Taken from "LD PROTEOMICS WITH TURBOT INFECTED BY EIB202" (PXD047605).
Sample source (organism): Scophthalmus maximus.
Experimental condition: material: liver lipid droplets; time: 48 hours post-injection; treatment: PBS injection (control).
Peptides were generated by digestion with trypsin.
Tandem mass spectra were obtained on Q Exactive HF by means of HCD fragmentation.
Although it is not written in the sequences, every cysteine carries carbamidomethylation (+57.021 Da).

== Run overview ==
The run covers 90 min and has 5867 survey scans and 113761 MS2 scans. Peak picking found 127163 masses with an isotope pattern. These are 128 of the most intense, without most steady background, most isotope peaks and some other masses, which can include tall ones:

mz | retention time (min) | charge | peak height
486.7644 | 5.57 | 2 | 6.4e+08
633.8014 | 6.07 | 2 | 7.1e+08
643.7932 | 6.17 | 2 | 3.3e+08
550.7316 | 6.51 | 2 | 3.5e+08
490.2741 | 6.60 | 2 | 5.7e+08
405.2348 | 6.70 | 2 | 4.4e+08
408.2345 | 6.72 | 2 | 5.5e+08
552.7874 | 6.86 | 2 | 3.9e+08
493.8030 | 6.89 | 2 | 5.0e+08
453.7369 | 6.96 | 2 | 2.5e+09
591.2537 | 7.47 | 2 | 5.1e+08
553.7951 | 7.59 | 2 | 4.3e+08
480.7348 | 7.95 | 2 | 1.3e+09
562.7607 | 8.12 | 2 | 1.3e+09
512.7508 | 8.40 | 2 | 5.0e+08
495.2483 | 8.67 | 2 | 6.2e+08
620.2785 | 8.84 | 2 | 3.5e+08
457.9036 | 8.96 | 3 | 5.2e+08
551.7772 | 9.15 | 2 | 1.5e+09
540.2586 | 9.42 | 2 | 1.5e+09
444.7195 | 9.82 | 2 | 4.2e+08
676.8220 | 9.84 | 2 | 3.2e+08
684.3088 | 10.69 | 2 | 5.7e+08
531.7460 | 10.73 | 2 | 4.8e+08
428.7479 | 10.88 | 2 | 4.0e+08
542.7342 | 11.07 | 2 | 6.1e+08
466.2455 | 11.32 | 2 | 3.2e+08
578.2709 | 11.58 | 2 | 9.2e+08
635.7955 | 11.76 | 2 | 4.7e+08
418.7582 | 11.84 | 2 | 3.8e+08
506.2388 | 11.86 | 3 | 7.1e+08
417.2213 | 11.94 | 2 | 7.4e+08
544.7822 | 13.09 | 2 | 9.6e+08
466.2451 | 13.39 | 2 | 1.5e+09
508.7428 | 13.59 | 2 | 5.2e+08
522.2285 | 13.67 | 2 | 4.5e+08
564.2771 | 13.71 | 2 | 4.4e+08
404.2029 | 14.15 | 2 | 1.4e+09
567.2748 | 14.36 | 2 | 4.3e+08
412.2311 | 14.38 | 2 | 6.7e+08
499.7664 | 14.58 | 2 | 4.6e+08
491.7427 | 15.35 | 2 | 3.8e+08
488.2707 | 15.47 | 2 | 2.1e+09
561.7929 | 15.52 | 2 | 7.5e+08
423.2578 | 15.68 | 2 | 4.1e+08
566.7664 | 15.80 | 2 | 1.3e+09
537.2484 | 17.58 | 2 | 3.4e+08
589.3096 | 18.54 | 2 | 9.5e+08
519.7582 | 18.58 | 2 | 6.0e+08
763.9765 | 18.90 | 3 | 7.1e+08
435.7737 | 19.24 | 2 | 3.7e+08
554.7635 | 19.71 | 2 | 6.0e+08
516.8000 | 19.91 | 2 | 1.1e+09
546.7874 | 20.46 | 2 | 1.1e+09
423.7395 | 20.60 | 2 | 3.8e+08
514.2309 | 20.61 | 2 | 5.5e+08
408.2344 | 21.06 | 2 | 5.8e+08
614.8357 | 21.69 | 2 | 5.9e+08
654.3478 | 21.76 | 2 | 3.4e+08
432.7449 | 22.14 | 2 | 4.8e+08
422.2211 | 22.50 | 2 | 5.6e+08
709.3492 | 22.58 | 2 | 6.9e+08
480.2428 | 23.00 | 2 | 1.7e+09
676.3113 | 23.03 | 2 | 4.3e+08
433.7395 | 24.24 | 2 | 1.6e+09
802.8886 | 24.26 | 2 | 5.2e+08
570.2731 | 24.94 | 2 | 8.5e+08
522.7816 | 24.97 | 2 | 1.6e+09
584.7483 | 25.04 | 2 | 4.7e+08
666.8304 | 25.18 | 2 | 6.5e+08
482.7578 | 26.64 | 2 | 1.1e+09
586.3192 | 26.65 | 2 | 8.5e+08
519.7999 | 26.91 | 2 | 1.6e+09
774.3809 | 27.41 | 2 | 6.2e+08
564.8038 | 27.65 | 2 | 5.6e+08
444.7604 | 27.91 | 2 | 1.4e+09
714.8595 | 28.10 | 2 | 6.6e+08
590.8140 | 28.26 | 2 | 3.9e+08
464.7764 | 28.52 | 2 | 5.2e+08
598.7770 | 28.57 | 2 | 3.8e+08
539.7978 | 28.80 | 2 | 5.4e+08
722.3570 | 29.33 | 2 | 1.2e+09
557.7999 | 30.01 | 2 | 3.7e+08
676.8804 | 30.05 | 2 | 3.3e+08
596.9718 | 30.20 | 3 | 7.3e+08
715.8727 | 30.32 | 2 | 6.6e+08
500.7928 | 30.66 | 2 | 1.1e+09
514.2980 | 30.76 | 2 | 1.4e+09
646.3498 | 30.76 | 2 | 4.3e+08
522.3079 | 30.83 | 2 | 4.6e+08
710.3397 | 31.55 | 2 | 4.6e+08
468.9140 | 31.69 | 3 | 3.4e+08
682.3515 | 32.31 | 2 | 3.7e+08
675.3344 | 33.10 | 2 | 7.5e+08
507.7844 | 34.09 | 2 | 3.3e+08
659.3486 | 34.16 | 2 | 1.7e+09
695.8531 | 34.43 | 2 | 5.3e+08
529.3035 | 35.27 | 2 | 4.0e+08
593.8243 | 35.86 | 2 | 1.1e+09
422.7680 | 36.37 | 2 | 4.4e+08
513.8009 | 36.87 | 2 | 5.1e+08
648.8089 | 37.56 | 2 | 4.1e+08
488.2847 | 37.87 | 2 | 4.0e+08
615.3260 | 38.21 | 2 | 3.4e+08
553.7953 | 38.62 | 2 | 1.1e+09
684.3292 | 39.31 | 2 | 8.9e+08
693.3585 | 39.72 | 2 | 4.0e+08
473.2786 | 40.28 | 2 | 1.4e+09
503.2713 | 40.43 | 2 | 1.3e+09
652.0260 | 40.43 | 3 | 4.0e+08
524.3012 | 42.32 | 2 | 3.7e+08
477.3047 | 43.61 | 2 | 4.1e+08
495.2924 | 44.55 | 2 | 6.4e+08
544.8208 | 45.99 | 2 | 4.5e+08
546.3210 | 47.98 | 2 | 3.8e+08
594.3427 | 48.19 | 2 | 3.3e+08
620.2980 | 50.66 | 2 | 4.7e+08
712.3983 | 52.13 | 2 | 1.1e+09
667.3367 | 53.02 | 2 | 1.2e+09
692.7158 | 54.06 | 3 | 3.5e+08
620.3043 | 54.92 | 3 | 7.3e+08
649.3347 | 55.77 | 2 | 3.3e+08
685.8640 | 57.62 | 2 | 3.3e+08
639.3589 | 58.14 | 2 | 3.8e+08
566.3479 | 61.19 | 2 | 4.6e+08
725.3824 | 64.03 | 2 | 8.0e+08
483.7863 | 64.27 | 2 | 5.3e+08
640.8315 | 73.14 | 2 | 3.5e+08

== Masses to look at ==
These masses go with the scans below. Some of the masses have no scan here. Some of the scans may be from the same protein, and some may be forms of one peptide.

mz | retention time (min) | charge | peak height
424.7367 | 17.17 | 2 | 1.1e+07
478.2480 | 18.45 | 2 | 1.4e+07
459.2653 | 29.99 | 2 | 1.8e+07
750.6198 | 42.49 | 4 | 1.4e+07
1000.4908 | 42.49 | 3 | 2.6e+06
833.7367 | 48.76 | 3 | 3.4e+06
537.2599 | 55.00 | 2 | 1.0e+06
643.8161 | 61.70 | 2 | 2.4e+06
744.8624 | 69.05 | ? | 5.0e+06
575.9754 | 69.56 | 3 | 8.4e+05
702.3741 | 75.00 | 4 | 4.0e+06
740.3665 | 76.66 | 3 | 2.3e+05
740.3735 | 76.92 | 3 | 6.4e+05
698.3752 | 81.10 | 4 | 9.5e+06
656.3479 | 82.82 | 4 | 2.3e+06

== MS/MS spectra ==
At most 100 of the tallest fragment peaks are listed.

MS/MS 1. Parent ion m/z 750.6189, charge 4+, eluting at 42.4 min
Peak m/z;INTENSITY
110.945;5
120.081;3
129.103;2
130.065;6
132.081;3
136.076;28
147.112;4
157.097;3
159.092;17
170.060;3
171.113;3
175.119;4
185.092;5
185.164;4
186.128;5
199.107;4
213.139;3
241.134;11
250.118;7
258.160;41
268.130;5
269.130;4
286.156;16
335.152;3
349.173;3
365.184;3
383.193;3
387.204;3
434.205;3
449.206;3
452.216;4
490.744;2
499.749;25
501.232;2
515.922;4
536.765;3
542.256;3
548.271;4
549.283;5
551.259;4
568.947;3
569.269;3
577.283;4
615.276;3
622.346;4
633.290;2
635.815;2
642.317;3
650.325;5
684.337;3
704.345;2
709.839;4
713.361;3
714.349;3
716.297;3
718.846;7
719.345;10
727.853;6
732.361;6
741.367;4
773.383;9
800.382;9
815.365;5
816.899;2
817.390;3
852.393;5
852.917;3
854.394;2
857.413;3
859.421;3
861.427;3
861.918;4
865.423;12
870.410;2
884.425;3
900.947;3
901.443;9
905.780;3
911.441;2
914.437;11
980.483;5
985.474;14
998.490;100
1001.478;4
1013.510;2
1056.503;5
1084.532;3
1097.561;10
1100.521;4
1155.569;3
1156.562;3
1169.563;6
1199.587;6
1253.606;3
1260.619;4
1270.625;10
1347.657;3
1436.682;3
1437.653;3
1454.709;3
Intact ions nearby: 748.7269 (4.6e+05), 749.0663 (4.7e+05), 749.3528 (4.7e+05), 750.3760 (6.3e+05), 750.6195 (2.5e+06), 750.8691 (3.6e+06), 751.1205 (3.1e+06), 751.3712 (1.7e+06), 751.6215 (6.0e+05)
Fragment matches: [(120.081, "F immonium"), (129.103, "y1-H2O"), (136.076, "Y immonium"), (147.112, "y1"), (157.097, "internal PS-CO"), (159.092, "W immonium"), (171.113, "internal VA"), (185.092, "internal PS"), (199.107, "internal PT"), (258.160, "a2"), (286.156, "b2"), (349.173, "y3"), (383.193, "internal PSPT"), (387.204, "b3"), (449.206, "internal PTSY"), (490.744, "y10-H2O^2"), (499.749, "y10^2"), (501.232, "b9^2"), (515.922, "y15^3"), (548.271, "internal PTSYV"), (549.283, "y11^2"), (551.259, "internal PTSGHA"), (577.283, "y17^3"), (633.290, "internal PSPTSY"), (635.815, "b12^2"), (684.337, "b13^2"), (713.361, "y7"), (718.846, "b14-H2O^2"), (719.345, "b14-H2O^2 iso1"), (727.853, "b14^2"), (773.383, "y15^2"), (800.382, "y8"), (816.899, "y16^2"), (854.394, "b8"), (861.427, "b17-H2O^2"), (865.423, "y17^2"), (870.410, "b17^2"), (884.425, "b26^3"), (900.947, "y18^2"), (901.443, "y9"), (980.483, "y10-H2O"), (998.490, "y10"), (1001.478, "b19^2"), (1097.561, "y11"), (1100.521, "b10"), (1199.587, "b11"), (1260.619, "y12"), (1270.625, "b12"), (1347.657, "y13"), (1436.682, "b14-H2O"), (1454.709, "b14")]
Peptide: WVTSGEGHFVVAPSPTSYVPTSGHAVSDK 0.99
Protein: UDP-glucuronosyltransferase (F2P81_022751, A0A2U9CND9)

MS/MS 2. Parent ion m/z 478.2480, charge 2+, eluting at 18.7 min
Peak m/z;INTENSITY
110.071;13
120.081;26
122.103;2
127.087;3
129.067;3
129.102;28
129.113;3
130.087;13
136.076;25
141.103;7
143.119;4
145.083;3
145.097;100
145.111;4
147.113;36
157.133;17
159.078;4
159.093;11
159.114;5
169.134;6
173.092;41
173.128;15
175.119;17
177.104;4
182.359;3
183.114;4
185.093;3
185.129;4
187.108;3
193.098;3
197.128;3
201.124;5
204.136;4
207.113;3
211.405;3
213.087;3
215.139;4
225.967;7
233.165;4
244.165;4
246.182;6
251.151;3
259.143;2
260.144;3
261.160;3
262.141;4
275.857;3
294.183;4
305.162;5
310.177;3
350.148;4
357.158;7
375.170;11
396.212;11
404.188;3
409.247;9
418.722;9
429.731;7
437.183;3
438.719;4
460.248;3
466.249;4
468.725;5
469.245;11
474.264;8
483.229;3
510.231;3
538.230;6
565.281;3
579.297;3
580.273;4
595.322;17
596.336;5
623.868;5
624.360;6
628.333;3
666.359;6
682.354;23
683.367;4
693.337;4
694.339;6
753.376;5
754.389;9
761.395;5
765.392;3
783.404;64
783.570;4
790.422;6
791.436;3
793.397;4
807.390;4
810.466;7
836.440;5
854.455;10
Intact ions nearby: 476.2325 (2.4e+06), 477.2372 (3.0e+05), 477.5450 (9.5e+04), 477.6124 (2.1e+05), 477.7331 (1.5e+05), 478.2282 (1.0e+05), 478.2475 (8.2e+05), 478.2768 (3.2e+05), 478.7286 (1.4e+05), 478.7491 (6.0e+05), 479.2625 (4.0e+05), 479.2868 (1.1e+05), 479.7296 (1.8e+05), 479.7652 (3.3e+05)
Fragment matches: [(129.102, "y1-H2O"), (130.087, "y1-NH3"), (136.076, "Y immonium"), (145.097, "a2"), (147.113, "y1"), (159.093, "W immonium"), (173.092, "b2"), (246.182, "y2"), (350.148, "internal WY"), (409.247, "y3"), (418.722, "y7-H2O^2"), (437.183, "internal SWY"), (469.245, "parent-H2O^2"), (538.230, "internal TSWY"), (595.322, "y4"), (682.354, "y5"), (765.392, "y6-H2O"), (783.404, "y6"), (836.440, "y7-H2O"), (854.455, "y7")]
Peptide: TATSWYVK 0.99
Protein: UDP-glucuronosyltransferase (F2P81_022751, A0A2U9CND9)

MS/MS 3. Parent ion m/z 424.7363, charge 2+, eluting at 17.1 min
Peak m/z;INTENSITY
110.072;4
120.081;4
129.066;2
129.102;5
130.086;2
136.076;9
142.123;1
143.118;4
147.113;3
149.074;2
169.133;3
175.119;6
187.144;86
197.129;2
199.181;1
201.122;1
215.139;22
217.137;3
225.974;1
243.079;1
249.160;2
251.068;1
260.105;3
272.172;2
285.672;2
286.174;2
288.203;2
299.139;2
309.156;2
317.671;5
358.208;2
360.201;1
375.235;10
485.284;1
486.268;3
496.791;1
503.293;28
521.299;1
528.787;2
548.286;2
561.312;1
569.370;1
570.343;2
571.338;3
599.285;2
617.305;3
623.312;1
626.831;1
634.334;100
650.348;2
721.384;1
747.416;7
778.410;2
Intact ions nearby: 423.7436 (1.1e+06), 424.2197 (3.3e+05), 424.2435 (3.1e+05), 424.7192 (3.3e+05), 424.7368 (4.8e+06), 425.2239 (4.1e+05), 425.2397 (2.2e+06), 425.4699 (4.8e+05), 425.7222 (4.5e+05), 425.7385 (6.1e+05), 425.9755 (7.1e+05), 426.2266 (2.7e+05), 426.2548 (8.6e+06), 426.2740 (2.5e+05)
Fragment matches: [(175.119, "y1"), (187.144, "a2"), (197.129, "b2-H2O"), (201.122, "internal SI"), (215.139, "b2"), (260.105, "internal MQ"), (288.203, "y2"), (309.156, "y5-NH3^2"), (317.671, "y5^2"), (358.208, "y3-NH3"), (375.235, "y3"), (485.284, "y4-H2O"), (486.268, "y4-NH3"), (503.293, "y4"), (617.305, "y5-NH3"), (634.334, "y5"), (747.416, "y6")]
Peptide: TLMQSIR 0.99
Protein: UDP-glucuronosyltransferase (F2P81_022751, A0A2U9CND9)

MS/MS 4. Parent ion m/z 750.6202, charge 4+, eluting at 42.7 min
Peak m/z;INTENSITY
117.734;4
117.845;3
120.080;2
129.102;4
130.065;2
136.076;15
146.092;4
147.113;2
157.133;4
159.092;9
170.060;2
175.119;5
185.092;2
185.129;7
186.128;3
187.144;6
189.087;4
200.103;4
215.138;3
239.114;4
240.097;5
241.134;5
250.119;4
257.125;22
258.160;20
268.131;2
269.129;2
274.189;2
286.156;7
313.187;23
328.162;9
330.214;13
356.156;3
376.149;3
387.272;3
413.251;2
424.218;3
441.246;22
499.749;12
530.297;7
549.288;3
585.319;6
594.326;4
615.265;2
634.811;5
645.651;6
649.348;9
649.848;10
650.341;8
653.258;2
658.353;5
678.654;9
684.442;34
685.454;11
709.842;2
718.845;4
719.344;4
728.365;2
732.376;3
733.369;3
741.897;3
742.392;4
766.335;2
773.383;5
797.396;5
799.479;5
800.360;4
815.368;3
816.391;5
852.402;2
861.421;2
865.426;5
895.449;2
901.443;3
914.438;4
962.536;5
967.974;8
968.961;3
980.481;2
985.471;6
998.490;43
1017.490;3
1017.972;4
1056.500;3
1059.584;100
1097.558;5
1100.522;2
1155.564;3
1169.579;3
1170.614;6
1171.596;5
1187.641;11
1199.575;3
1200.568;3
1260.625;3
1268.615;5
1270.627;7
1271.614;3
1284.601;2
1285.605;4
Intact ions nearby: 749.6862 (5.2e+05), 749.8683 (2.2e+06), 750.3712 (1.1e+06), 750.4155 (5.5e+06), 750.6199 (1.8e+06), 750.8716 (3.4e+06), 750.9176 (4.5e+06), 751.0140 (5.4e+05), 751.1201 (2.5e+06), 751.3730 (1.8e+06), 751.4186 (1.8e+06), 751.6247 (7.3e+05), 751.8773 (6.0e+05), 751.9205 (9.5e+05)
The same precursor as scan 1 and at about the same time. The peaks in common include that scan's y9, y10, y10^2, y11, y11^2, y12, y15^2 and y17^2.
Fragment matches: [(120.080, "F immonium"), (129.102, "y1-H2O"), (136.076, "Y immonium"), (147.113, "y1"), (159.092, "W immonium"), (258.160, "a2"), (286.156, "b2"), (499.749, "y10^2"), (549.288, "y11^2"), (718.845, "b14-H2O^2"), (719.344, "b14-H2O^2 iso1"), (773.383, "y15^2"), (861.421, "b17-H2O^2"), (865.426, "y17^2"), (901.443, "y9"), (980.481, "y10-H2O"), (998.490, "y10"), (1097.558, "y11"), (1100.522, "b10"), (1171.596, "a11"), (1199.575, "b11"), (1260.625, "y12"), (1270.627, "b12")]
Peptide: WVTSGEGHFVVAPSPTSYVPTSGHAVSDK 0.90
Protein: UDP-glucuronosyltransferase (F2P81_022751, A0A2U9CND9)

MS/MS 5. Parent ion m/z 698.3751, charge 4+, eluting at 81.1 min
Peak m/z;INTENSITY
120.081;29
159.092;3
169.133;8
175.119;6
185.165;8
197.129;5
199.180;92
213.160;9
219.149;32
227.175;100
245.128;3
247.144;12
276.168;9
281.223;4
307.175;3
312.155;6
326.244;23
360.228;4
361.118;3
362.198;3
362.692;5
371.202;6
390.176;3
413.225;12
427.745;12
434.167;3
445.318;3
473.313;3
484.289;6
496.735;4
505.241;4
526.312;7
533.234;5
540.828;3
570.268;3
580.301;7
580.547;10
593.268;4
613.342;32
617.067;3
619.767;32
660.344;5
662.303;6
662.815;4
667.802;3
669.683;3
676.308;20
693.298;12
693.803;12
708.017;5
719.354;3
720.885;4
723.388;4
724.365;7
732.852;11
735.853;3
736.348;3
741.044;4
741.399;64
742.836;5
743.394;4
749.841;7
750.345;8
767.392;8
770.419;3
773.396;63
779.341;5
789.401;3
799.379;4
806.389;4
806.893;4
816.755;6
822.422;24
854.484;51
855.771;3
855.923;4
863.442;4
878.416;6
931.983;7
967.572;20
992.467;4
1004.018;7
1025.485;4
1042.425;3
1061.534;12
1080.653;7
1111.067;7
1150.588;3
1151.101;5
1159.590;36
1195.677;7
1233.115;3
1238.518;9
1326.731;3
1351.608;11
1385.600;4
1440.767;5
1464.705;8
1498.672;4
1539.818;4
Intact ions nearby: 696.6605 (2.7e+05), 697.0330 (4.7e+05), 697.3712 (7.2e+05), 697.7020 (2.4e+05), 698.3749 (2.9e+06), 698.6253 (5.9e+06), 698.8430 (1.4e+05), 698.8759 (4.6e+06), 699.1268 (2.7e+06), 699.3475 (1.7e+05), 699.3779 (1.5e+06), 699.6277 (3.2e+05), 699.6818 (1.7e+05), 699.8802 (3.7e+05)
Fragment matches: [(120.081, "F immonium"), (159.092, "W immonium"), (169.133, "internal PV-CO"), (175.119, "y1"), (185.165, "internal LV-CO"), (197.129, "internal PV"), (199.180, "a2"), (213.160, "internal LV"), (219.149, "internal VF-CO"), (227.175, "b2"), (245.128, "internal FP"), (247.144, "internal VF"), (276.168, "y2"), (307.175, "y5^2"), (312.155, "internal PVD"), (326.244, "b3"), (360.228, "internal LVF"), (361.118, "internal NMD"), (362.198, "y6-H2O^2"), (362.692, "y6-NH3^2"), (371.202, "y6^2"), (413.225, "y3"), (427.745, "y7^2"), (445.318, "a4"), (473.313, "b4"), (484.289, "y8^2"), (526.312, "y4"), (540.828, "y9^2"), (593.268, "internal PVDGSH"), (613.342, "y5"), (617.067, "y21^4"), (669.683, "y17^3"), (708.017, "y18^3"), (720.885, "y12^2"), (723.388, "y6-H2O"), (724.365, "y6-NH3"), (741.044, "y19^3"), (741.399, "y6"), (770.419, "y13^2"), (773.396, "y20^3"), (789.401, "b14-H2O^2"), (822.422, "y21^3"), (854.484, "y7"), (855.923, "b15^2"), (931.983, "y15^2"), (967.572, "y8"), (1004.018, "y17^2"), (1061.534, "y18^2"), (1080.653, "y9"), (1111.067, "y19^2"), (1150.588, "y20-H2O^2"), (1159.590, "y20^2"), (1195.677, "y10"), (1233.115, "y21^2"), (1326.731, "y11"), (1440.767, "y12"), (1539.818, "y13")]
Peptide: ILVFPVDGSHWVNMDLLIQSLHTR 0.99
Protein: UDP-glucuronosyltransferase (F2P81_022751, A0A2U9CND9)

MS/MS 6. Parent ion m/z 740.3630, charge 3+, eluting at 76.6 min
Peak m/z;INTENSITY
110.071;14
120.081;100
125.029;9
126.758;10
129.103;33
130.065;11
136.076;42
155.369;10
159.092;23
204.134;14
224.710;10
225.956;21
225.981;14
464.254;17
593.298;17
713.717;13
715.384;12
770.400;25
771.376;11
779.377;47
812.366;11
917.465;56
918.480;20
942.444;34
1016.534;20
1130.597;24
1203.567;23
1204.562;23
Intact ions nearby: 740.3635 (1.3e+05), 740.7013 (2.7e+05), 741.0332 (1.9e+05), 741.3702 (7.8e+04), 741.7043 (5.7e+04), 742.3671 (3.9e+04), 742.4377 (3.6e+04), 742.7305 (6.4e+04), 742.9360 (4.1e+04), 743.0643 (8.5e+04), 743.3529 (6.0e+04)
Fragment matches: [(120.081, "F immonium"), (129.103, "y1-H2O"), (136.076, "Y immonium"), (159.092, "W immonium"), (204.134, "y2"), (464.254, "y4"), (593.298, "y5"), (715.384, "y6-CH4SO"), (770.400, "b8"), (779.377, "y6"), (917.465, "b9"), (942.444, "y7"), (1016.534, "b10"), (1130.597, "b11"), (1203.567, "y9"), (1204.562, "y9 iso1")]
Peptide: KEGPSLSAFVNFYWEM[Oxidation]LGK 0.99
Protein: UDP-glucuronosyltransferase (F2P81_022751, A0A2U9CND9)

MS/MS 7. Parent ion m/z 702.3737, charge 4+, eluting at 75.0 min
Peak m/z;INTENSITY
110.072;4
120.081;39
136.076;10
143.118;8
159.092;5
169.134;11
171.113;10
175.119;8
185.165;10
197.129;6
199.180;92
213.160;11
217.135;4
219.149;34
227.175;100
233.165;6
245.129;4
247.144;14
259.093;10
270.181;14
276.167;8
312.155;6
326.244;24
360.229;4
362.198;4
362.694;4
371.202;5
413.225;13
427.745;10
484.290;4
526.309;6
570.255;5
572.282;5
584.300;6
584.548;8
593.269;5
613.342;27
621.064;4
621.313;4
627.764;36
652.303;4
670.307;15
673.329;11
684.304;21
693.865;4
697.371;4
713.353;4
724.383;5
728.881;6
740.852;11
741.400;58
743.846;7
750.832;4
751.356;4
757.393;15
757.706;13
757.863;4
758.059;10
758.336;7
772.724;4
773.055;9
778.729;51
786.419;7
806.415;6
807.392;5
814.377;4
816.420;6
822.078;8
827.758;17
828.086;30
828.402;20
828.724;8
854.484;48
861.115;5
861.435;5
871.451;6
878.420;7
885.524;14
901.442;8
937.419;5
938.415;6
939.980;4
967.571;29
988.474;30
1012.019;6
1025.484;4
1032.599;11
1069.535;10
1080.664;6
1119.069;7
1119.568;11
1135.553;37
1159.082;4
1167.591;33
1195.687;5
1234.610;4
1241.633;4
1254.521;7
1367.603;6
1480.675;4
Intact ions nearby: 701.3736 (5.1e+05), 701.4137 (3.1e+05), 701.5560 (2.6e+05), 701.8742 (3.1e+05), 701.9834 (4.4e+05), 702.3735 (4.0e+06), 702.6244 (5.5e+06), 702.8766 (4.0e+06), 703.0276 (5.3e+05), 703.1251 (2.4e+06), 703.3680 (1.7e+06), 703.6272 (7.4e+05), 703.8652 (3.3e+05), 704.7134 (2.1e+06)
Against scan 5, this peptide measures about 15.99 Da heavier. Recurring here: scan 5's y6, y6^2, y7, y7^2, y8, y8^2, y9 and y10. Moved by the same mass, divided by the ion's charge: that scan's y12^2 to 728.881, y15^2 to 939.980, y17^2 to 1012.019, y18^2 to 1069.535, y18^3 to 713.353.
Fragment matches: [(110.072, "H immonium"), (120.081, "F immonium"), (159.092, "W immonium"), (169.134, "internal PV-CO"), (175.119, "y1"), (185.165, "internal LV-CO"), (197.129, "internal PV"), (199.180, "a2"), (213.160, "internal LV"), (217.135, "internal FP-CO"), (219.149, "internal VF-CO"), (227.175, "b2"), (245.129, "internal FP"), (247.144, "internal VF"), (276.167, "y2"), (312.155, "internal PVD"), (326.244, "b3"), (360.229, "internal LVF"), (362.198, "y6-H2O^2"), (362.694, "y6-NH3^2"), (371.202, "y6^2"), (413.225, "y3"), (427.745, "y7^2"), (484.290, "y8^2"), (526.309, "y4"), (593.269, "internal PVDGSH"), (613.342, "y5"), (621.064, "y21^4"), (621.313, "y21^4 iso1"), (713.353, "y18^3"), (724.383, "y6-NH3"), (728.881, "y12^2"), (741.400, "y6"), (778.729, "y20^3"), (806.415, "b14^2"), (827.758, "y21^3"), (828.086, "y21^3 iso1"), (854.484, "y7"), (871.451, "y14^2"), (939.980, "y15^2"), (967.571, "y8"), (1012.019, "y17^2"), (1069.535, "y18^2"), (1080.664, "y9"), (1119.069, "y19^2"), (1119.568, "y19^2 iso1"), (1159.082, "y20-NH3^2"), (1167.591, "y20^2"), (1195.687, "y10")]
Peptide: ILVFPVDGSHWVNM[Oxidation]DLLIQSLHTR 0.99
Protein: UDP-glucuronosyltransferase (F2P81_022751, A0A2U9CND9)

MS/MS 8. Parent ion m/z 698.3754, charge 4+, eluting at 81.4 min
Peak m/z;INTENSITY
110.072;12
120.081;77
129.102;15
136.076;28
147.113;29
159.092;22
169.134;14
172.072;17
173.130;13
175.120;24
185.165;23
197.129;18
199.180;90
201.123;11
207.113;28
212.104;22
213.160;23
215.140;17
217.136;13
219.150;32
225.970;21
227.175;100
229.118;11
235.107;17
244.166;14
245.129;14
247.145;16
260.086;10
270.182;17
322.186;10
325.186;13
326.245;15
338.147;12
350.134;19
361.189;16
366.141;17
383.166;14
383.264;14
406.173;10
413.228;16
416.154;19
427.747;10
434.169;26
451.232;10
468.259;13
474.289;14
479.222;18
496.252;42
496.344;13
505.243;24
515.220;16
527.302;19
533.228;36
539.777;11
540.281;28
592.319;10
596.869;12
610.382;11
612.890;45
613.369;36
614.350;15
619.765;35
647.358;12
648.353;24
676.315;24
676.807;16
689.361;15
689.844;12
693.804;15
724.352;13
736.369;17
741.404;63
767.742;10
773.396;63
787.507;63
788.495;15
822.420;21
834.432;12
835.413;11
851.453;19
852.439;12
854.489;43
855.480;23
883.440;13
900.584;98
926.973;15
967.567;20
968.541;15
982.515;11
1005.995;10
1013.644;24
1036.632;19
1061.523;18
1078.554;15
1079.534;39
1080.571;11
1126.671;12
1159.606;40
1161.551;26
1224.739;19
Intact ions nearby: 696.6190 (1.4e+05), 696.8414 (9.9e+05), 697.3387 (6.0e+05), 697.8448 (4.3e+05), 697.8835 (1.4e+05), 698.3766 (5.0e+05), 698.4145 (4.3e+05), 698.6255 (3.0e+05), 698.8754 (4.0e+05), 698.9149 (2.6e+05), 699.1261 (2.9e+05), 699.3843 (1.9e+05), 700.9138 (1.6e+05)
Same precursor as scan 5 and at about the same time. Shared peaks include scan 5's y6, y7, y7^2, y8, y18^2, y20^2, y20^3 and y21^3.
Fragment matches: [(110.072, "H immonium"), (120.081, "F immonium"), (159.092, "W immonium"), (175.120, "y1"), (199.180, "a2"), (207.113, "y3^2"), (227.175, "b2"), (260.086, "internal DGS"), (326.245, "b3"), (413.228, "y3"), (427.747, "y7^2"), (741.404, "y6"), (773.396, "y20^3"), (822.420, "y21^3"), (854.489, "y7"), (967.567, "y8"), (1061.523, "y18^2"), (1080.571, "b19-H2O^2"), (1159.606, "y20^2")]
Peptide: ILVFPVDGSHWVNMDLLIQSLHTR 0.90
Protein: UDP-glucuronosyltransferase (F2P81_022751, A0A2U9CND9)

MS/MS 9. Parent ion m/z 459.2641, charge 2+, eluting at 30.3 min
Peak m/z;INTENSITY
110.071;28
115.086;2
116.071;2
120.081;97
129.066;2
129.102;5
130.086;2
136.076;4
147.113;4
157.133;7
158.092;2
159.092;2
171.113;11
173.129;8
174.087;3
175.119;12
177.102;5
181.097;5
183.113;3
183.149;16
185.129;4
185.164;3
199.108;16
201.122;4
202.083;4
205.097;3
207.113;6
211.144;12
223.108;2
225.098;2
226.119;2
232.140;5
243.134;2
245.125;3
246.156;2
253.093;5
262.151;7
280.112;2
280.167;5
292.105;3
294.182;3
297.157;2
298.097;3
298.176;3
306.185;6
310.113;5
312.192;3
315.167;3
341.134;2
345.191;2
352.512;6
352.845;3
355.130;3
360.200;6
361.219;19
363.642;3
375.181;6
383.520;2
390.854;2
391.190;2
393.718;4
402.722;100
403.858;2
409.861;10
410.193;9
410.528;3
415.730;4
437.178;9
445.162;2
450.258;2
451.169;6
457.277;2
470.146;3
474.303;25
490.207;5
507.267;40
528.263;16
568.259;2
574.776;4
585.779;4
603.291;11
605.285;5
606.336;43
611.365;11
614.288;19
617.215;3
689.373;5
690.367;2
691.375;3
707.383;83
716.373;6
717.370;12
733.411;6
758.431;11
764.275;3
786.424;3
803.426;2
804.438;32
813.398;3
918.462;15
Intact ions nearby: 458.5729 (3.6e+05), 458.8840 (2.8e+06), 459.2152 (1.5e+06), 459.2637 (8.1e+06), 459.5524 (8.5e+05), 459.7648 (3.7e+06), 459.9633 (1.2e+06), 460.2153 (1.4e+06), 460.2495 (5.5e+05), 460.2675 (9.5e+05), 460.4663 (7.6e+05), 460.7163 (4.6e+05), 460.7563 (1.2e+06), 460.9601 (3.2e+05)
Fragment matches: [(120.081, "F immonium"), (158.092, "y1-NH3"), (171.113, "internal PT-CO"), (173.129, "internal TV-CO"), (175.119, "y1"), (181.097, "internal PT-H2O"), (183.113, "internal TV-H2O"), (183.149, "a2"), (199.108, "internal PT"), (201.122, "internal TV"), (211.144, "b2"), (246.156, "y2"), (280.167, "internal PTV-H2O"), (294.182, "b3-H2O"), (298.176, "internal PTV"), (312.192, "b3"), (345.191, "y6-H2O^2"), (360.200, "y3"), (393.718, "y7-H2O^2"), (402.722, "y7^2"), (450.258, "parent-H2O^2"), (507.267, "y4"), (606.336, "y5"), (689.373, "y6-H2O"), (707.383, "y6"), (786.424, "y7-H2O"), (804.438, "y7")]
Peptide: LPTVFNAR 0.99
Protein: UDP-glucuronosyltransferase (F2P81_022751, A0A2U9CND9)

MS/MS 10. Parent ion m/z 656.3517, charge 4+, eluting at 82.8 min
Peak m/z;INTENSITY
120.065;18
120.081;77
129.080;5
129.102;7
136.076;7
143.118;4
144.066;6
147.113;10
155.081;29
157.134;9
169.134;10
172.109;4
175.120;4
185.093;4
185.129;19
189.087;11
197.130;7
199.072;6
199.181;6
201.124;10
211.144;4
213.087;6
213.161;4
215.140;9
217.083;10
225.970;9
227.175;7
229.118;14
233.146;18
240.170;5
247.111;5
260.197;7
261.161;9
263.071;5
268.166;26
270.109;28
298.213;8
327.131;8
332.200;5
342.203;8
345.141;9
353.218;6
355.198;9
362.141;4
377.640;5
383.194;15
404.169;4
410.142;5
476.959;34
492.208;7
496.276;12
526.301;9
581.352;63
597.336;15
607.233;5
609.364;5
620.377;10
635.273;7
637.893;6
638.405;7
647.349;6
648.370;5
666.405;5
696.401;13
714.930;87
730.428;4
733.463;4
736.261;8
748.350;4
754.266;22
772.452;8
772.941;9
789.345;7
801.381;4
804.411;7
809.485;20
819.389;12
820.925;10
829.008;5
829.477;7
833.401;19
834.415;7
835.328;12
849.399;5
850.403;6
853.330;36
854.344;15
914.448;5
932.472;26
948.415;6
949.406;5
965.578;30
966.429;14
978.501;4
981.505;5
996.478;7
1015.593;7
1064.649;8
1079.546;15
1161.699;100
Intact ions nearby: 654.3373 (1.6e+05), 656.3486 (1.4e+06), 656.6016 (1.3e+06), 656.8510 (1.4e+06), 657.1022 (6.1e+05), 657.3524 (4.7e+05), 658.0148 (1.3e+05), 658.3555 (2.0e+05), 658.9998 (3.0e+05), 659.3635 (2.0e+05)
Fragment matches: [(120.081, "F immonium"), (129.102, "y1-H2O"), (147.113, "y1"), (155.081, "internal PG"), (169.134, "internal PV-CO"), (185.093, "internal DP-CO"), (189.087, "a2"), (197.130, "internal PV"), (199.072, "b2-H2O"), (199.181, "internal LL-CO"), (201.124, "internal LD-CO"), (211.144, "internal LP"), (213.087, "internal DP"), (213.161, "internal VL"), (217.083, "b2"), (227.175, "internal LL"), (229.118, "internal LD"), (247.111, "internal M[Oxidation]V"), (260.197, "y2"), (263.071, "internal DM[Oxidation]"), (268.166, "internal PGL"), (270.109, "internal DPG"), (327.131, "b3-H2O"), (342.203, "internal LLD"), (345.141, "b3"), (353.218, "internal PVGV"), (362.141, "internal DM[Oxidation]V"), (383.194, "internal LDPG"), (476.959, "y14^3"), (492.208, "b4"), (526.301, "y4"), (581.352, "y11^2"), (597.336, "y5"), (607.233, "b5"), (637.893, "y12^2"), (666.405, "y13^2"), (696.401, "y6"), (714.930, "y14^2"), (736.261, "b6-H2O"), (754.266, "b6"), (772.452, "y15^2"), (789.345, "b7-CH4SO"), (809.485, "y7"), (835.328, "b7-H2O"), (853.330, "b7"), (948.415, "b8-H2O"), (949.406, "b8-NH3"), (965.578, "y9"), (966.429, "b8"), (1064.649, "y10"), (1161.699, "y11")]
Peptide: DTQFDM[Oxidation]VLLDPGLPVGVLVAHELK 0.99
Protein: UDP-glucuronosyltransferase (F2P81_022751, A0A2U9CND9)

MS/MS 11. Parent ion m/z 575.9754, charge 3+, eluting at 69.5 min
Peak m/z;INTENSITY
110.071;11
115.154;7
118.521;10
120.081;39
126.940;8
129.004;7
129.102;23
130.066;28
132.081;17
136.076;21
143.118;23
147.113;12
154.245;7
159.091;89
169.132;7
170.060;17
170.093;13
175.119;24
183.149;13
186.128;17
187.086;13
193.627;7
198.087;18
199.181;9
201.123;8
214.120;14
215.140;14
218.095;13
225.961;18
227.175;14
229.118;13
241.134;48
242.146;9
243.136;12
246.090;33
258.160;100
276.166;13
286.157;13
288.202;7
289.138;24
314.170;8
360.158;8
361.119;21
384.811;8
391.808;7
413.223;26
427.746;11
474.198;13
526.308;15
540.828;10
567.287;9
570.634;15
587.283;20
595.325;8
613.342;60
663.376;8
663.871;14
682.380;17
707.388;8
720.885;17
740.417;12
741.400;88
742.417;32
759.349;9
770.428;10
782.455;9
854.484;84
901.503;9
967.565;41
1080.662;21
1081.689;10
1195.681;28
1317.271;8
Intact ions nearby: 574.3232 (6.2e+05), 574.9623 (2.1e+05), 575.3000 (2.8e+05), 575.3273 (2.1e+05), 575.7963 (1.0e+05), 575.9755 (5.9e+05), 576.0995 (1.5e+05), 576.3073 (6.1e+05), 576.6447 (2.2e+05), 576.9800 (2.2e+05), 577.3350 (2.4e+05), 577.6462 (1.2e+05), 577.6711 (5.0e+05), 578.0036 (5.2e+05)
Compared with scan 5, this peptide measures about 1064.57 Da lighter. The peaks in common include that scan's y7, y7^2, y8, y9, y9^2, y10, y12^2 and y13^2.
Fragment matches: [(110.071, "H immonium"), (159.091, "W immonium"), (175.119, "y1"), (199.181, "internal LL-CO"), (201.123, "internal SL"), (214.120, "internal VN"), (218.095, "internal NM-CO"), (227.175, "internal LL"), (229.118, "internal DL"), (246.090, "internal NM"), (258.160, "a2"), (276.166, "y2"), (286.157, "b2"), (360.158, "internal MDL"), (361.119, "internal NMD"), (413.223, "y3"), (427.746, "y7^2"), (526.308, "y4"), (540.828, "y9^2"), (595.325, "y5-H2O"), (613.342, "y5"), (663.871, "y11^2"), (720.885, "y12^2"), (741.400, "y6"), (759.349, "b6"), (770.428, "y13^2"), (854.484, "y7"), (967.565, "y8"), (1080.662, "y9"), (1195.681, "y10")]
Peptide: WVNMDLLIQSLHTR 0.99
Protein: UDP-glucuronosyltransferase (F2P81_022751, A0A2U9CND9)

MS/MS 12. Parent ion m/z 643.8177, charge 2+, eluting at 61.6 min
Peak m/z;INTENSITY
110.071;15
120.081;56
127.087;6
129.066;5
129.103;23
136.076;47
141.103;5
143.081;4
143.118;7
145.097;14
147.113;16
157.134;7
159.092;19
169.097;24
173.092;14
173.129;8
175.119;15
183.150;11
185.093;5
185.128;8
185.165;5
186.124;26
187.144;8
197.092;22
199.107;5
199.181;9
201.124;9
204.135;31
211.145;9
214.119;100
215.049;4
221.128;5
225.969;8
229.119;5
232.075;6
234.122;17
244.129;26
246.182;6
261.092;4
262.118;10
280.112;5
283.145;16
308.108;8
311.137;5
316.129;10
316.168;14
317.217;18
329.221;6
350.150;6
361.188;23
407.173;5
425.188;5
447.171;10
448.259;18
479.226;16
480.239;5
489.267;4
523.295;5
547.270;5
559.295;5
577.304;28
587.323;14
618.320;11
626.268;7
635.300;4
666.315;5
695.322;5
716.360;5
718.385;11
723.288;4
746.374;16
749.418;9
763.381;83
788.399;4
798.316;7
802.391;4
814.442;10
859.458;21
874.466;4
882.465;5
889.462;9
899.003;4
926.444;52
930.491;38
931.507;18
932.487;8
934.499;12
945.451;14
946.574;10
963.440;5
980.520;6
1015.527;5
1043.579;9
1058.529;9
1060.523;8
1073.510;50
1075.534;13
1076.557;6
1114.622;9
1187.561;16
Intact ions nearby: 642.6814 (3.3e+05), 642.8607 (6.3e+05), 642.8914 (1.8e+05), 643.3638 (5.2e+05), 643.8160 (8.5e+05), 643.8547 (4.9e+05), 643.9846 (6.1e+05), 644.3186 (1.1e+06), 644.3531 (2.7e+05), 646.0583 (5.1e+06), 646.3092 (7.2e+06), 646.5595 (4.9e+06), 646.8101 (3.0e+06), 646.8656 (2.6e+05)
Fragment matches: [(120.081, "F immonium"), (129.103, "y1-H2O"), (136.076, "Y immonium"), (147.113, "y1"), (159.092, "W immonium"), (186.124, "a2"), (197.092, "b2-NH3"), (204.135, "y2"), (214.119, "b2"), (234.122, "internal NF-CO"), (261.092, "internal EM"), (262.118, "internal NF"), (283.145, "internal FY-CO"), (311.137, "internal FY"), (316.129, "internal WE"), (317.217, "y3"), (350.150, "internal YW"), (361.188, "b3"), (447.171, "internal WEM"), (448.259, "y4"), (559.295, "y5-H2O"), (577.304, "y5"), (635.300, "parent-NH3^2"), (763.381, "y6"), (926.444, "y7"), (1073.510, "y8"), (1187.561, "y9")]
Peptide: VNFYWEMLGK 0.99
Protein: UDP-glucuronosyltransferase (F2P81_022751, A0A2U9CND9)

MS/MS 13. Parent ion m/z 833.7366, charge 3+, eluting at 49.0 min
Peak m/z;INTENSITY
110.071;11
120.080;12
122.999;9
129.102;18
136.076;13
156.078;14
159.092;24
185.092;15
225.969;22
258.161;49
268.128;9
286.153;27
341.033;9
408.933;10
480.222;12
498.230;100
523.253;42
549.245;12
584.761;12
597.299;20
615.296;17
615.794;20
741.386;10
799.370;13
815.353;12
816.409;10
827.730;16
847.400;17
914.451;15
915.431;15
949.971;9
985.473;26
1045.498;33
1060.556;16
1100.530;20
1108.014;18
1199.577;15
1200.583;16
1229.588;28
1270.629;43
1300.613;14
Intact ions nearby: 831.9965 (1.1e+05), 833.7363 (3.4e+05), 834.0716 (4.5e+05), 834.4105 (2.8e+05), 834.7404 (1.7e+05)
Against scan 1, this peptide measures about 500.26 Da lighter. Recurring here: that scan's b2, b10, b11 and b12. Moved by the same mass, divided by the ion's charge: that scan's y10 to 498.230 (y5 here), y11 to 597.299 (y6 here), y13 to 847.400 (y8 here), y15^2 to 523.253 (y10^2 here), y17^2 to 615.296 (y12^2 here).
Fragment matches: [(110.071, "H immonium"), (120.080, "F immonium"), (136.076, "Y immonium"), (156.078, "y1"), (159.092, "W immonium"), (185.092, "internal PS"), (258.161, "a2"), (286.153, "b2"), (480.222, "y5-H2O"), (498.230, "y5"), (523.253, "y10^2"), (597.299, "y6"), (615.296, "y12^2"), (615.794, "y12^2 iso1"), (827.730, "parent-H2O^3"), (847.400, "y8"), (1045.498, "y10"), (1100.530, "b10"), (1199.577, "b11"), (1200.583, "b11 iso1"), (1229.588, "y12"), (1270.629, "b12"), (1300.613, "y13")]
Peptide: WVTSGEGHFVVAPSPTSYVPTSGH 0.90
Protein: UDP-glucuronosyltransferase (F2P81_022751, A0A2U9CND9)

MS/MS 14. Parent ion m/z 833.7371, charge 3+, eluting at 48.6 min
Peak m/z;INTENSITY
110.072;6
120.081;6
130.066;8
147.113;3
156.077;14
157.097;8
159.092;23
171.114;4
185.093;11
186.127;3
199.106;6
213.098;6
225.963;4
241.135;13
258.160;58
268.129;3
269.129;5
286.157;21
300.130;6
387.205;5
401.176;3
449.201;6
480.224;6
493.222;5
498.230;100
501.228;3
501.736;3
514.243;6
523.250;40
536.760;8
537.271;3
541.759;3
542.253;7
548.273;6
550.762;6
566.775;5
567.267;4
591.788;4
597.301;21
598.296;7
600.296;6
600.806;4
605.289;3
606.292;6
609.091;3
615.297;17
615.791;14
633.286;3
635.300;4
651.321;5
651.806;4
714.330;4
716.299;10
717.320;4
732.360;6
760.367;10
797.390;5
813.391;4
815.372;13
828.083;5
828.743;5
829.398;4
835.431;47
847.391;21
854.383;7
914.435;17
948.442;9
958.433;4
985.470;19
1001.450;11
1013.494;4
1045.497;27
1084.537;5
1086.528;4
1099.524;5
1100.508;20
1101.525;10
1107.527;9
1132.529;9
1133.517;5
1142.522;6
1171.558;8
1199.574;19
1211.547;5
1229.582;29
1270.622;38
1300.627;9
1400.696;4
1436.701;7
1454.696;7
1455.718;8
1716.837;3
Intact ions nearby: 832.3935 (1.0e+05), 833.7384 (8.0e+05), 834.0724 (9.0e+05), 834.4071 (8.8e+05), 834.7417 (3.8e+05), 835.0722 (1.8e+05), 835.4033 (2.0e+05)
The same precursor as scan 13 and at about the same time. Recurring here: scan 13's y5, y6, y8, y10, y10^2, y12, y12^2 and y13.
Fragment matches: [(110.072, "H immonium"), (120.081, "F immonium"), (156.077, "y1"), (157.097, "internal PS-CO"), (159.092, "W immonium"), (171.114, "internal VA"), (185.093, "internal PS"), (199.106, "internal PT"), (213.098, "y2"), (258.160, "a2"), (286.157, "b2"), (300.130, "y3"), (387.205, "b3"), (401.176, "y4"), (449.201, "internal PTSY"), (480.224, "y5-H2O"), (498.230, "y5"), (501.228, "b9^2"), (514.243, "y10-H2O^2"), (523.250, "y10^2"), (541.759, "b10-H2O^2"), (548.273, "internal PTSYV"), (550.762, "b10^2"), (566.775, "y11^2"), (597.301, "y6"), (600.296, "b11^2"), (606.292, "y12-H2O^2"), (615.297, "y12^2"), (633.286, "internal PSPTSY"), (717.320, "b7"), (760.367, "y7"), (847.391, "y8"), (854.383, "b8"), (948.442, "y9"), (1001.450, "b9"), (1013.494, "y20^2"), (1045.497, "y10"), (1100.508, "b10"), (1107.527, "y22^2"), (1132.529, "y11"), (1199.574, "b11"), (1229.582, "y12"), (1270.622, "b12"), (1300.627, "y13"), (1436.701, "b14-H2O"), (1454.696, "b14")]
Peptide: WVTSGEGHFVVAPSPTSYVPTSGH 0.99
Protein: UDP-glucuronosyltransferase (F2P81_022751, A0A2U9CND9)

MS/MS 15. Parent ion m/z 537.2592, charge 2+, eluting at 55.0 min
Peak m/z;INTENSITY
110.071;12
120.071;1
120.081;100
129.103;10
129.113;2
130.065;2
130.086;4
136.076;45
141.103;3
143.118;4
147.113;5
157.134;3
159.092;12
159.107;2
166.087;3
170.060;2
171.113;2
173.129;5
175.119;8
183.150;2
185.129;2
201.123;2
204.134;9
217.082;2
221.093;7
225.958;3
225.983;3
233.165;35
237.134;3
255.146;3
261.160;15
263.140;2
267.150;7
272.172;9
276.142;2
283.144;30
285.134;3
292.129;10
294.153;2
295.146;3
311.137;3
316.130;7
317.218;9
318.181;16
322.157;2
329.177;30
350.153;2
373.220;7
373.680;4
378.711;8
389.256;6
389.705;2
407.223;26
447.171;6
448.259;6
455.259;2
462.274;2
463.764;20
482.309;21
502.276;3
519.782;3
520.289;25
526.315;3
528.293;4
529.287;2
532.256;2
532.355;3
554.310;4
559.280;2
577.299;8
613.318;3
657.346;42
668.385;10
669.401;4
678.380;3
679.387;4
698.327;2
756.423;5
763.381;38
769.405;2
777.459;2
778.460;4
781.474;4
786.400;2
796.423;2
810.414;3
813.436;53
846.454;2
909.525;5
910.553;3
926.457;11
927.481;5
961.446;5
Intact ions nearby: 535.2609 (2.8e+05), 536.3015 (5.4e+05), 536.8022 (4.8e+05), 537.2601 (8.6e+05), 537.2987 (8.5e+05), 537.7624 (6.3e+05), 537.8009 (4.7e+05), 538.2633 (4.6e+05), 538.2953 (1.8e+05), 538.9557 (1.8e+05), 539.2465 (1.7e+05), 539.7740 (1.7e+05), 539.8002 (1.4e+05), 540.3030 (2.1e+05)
Compared with scan 12, the neutral mass is about 213.12 Da lighter. Shared peaks include that scan's y1, y2, y3, y4, y5 and y6.
Fragment matches: [(120.081, "F immonium"), (129.103, "y1-H2O"), (130.086, "y1-NH3"), (136.076, "Y immonium"), (147.113, "y1"), (159.092, "W immonium"), (204.134, "y2"), (283.144, "a2"), (311.137, "b2"), (317.218, "y3"), (373.680, "y6-NH3^2"), (447.171, "internal WEM"), (448.259, "y4"), (577.299, "y5"), (763.381, "y6")]
Peptide: FYWEMLGK 0.98
Protein: UDP-glucuronosyltransferase (F2P81_022751, A0A2U9CND9)

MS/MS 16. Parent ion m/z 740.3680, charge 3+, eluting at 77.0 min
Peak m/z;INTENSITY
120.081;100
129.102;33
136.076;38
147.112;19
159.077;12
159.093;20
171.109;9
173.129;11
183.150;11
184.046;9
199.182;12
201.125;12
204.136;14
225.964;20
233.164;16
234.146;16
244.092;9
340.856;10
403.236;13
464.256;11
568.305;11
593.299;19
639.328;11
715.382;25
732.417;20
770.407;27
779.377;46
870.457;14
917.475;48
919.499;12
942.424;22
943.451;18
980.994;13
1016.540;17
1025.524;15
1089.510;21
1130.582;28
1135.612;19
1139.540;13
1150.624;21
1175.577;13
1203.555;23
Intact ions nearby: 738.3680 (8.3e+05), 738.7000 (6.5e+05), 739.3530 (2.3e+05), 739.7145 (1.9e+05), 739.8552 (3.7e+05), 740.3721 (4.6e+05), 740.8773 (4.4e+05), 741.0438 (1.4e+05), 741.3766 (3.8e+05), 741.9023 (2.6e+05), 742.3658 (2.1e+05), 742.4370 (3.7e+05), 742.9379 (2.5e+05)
Same precursor as scan 6 and at about the same time. Shared peaks include scan 6's b9, b10, b11, y2, y4, y5, y6 and y9.
Fragment matches: [(120.081, "F immonium"), (129.102, "y1-H2O"), (136.076, "Y immonium"), (147.112, "y1"), (159.077, "internal SA"), (159.093, "W immonium"), (173.129, "internal SL-CO"), (201.125, "internal SL"), (204.136, "y2"), (464.256, "y4"), (593.299, "y5"), (639.328, "b12^2"), (715.382, "y6-CH4SO"), (770.407, "b8"), (779.377, "y6"), (917.475, "b9"), (1016.540, "b10"), (1089.510, "y8"), (1130.582, "b11"), (1203.555, "y9")]
Peptide: KEGPSLSAFVNFYWEM[Oxidation]LGK 0.99
Protein: UDP-glucuronosyltransferase (F2P81_022751, A0A2U9CND9)

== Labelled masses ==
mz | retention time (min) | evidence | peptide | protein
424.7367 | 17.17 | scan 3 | TLMQSIR | UDP-glucuronosyltransferase (A0A2U9CND9)
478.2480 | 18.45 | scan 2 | TATSWYVK | UDP-glucuronosyltransferase (A0A2U9CND9)
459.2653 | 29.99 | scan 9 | LPTVFNAR | UDP-glucuronosyltransferase (A0A2U9CND9)
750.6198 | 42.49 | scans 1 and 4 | WVTSGEGHFVVAPSPTSYVPTSGHAVSDK | UDP-glucuronosyltransferase (A0A2U9CND9)
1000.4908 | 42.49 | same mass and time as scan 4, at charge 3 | WVTSGEGHFVVAPSPTSYVPTSGHAVSDK | UDP-glucuronosyltransferase (A0A2U9CND9)
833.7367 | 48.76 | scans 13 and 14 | WVTSGEGHFVVAPSPTSYVPTSGH | UDP-glucuronosyltransferase (A0A2U9CND9)
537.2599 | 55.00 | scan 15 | FYWEMLGK | UDP-glucuronosyltransferase (A0A2U9CND9)
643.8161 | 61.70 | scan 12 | VNFYWEMLGK | UDP-glucuronosyltransferase (A0A2U9CND9)
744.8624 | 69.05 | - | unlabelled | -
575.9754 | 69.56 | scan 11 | WVNMDLLIQSLHTR | UDP-glucuronosyltransferase (A0A2U9CND9)
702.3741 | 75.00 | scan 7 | ILVFPVDGSHWVNM[Oxidation]DLLIQSLHTR | UDP-glucuronosyltransferase (A0A2U9CND9)
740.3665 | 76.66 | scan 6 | KEGPSLSAFVNFYWEM[Oxidation]LGK | UDP-glucuronosyltransferase (A0A2U9CND9)
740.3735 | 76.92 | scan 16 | KEGPSLSAFVNFYWEM[Oxidation]LGK | UDP-glucuronosyltransferase (A0A2U9CND9)
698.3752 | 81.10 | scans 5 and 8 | ILVFPVDGSHWVNMDLLIQSLHTR | UDP-glucuronosyltransferase (A0A2U9CND9)
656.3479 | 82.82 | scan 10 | DTQFDM[Oxidation]VLLDPGLPVGVLVAHELK | UDP-glucuronosyltransferase (A0A2U9CND9)

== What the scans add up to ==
- Scans 1, 2, 3, 4, 5, 6, 7, 8, 9, 10, 11, 12, 13, 14, 15 and 16: 11 peptides of UDP-glucuronosyltransferase (F2P81_022751, A0A2U9CND9). These scans cover residues 27-50, 59-66, 103-121 and 141-208 of its 532 residues.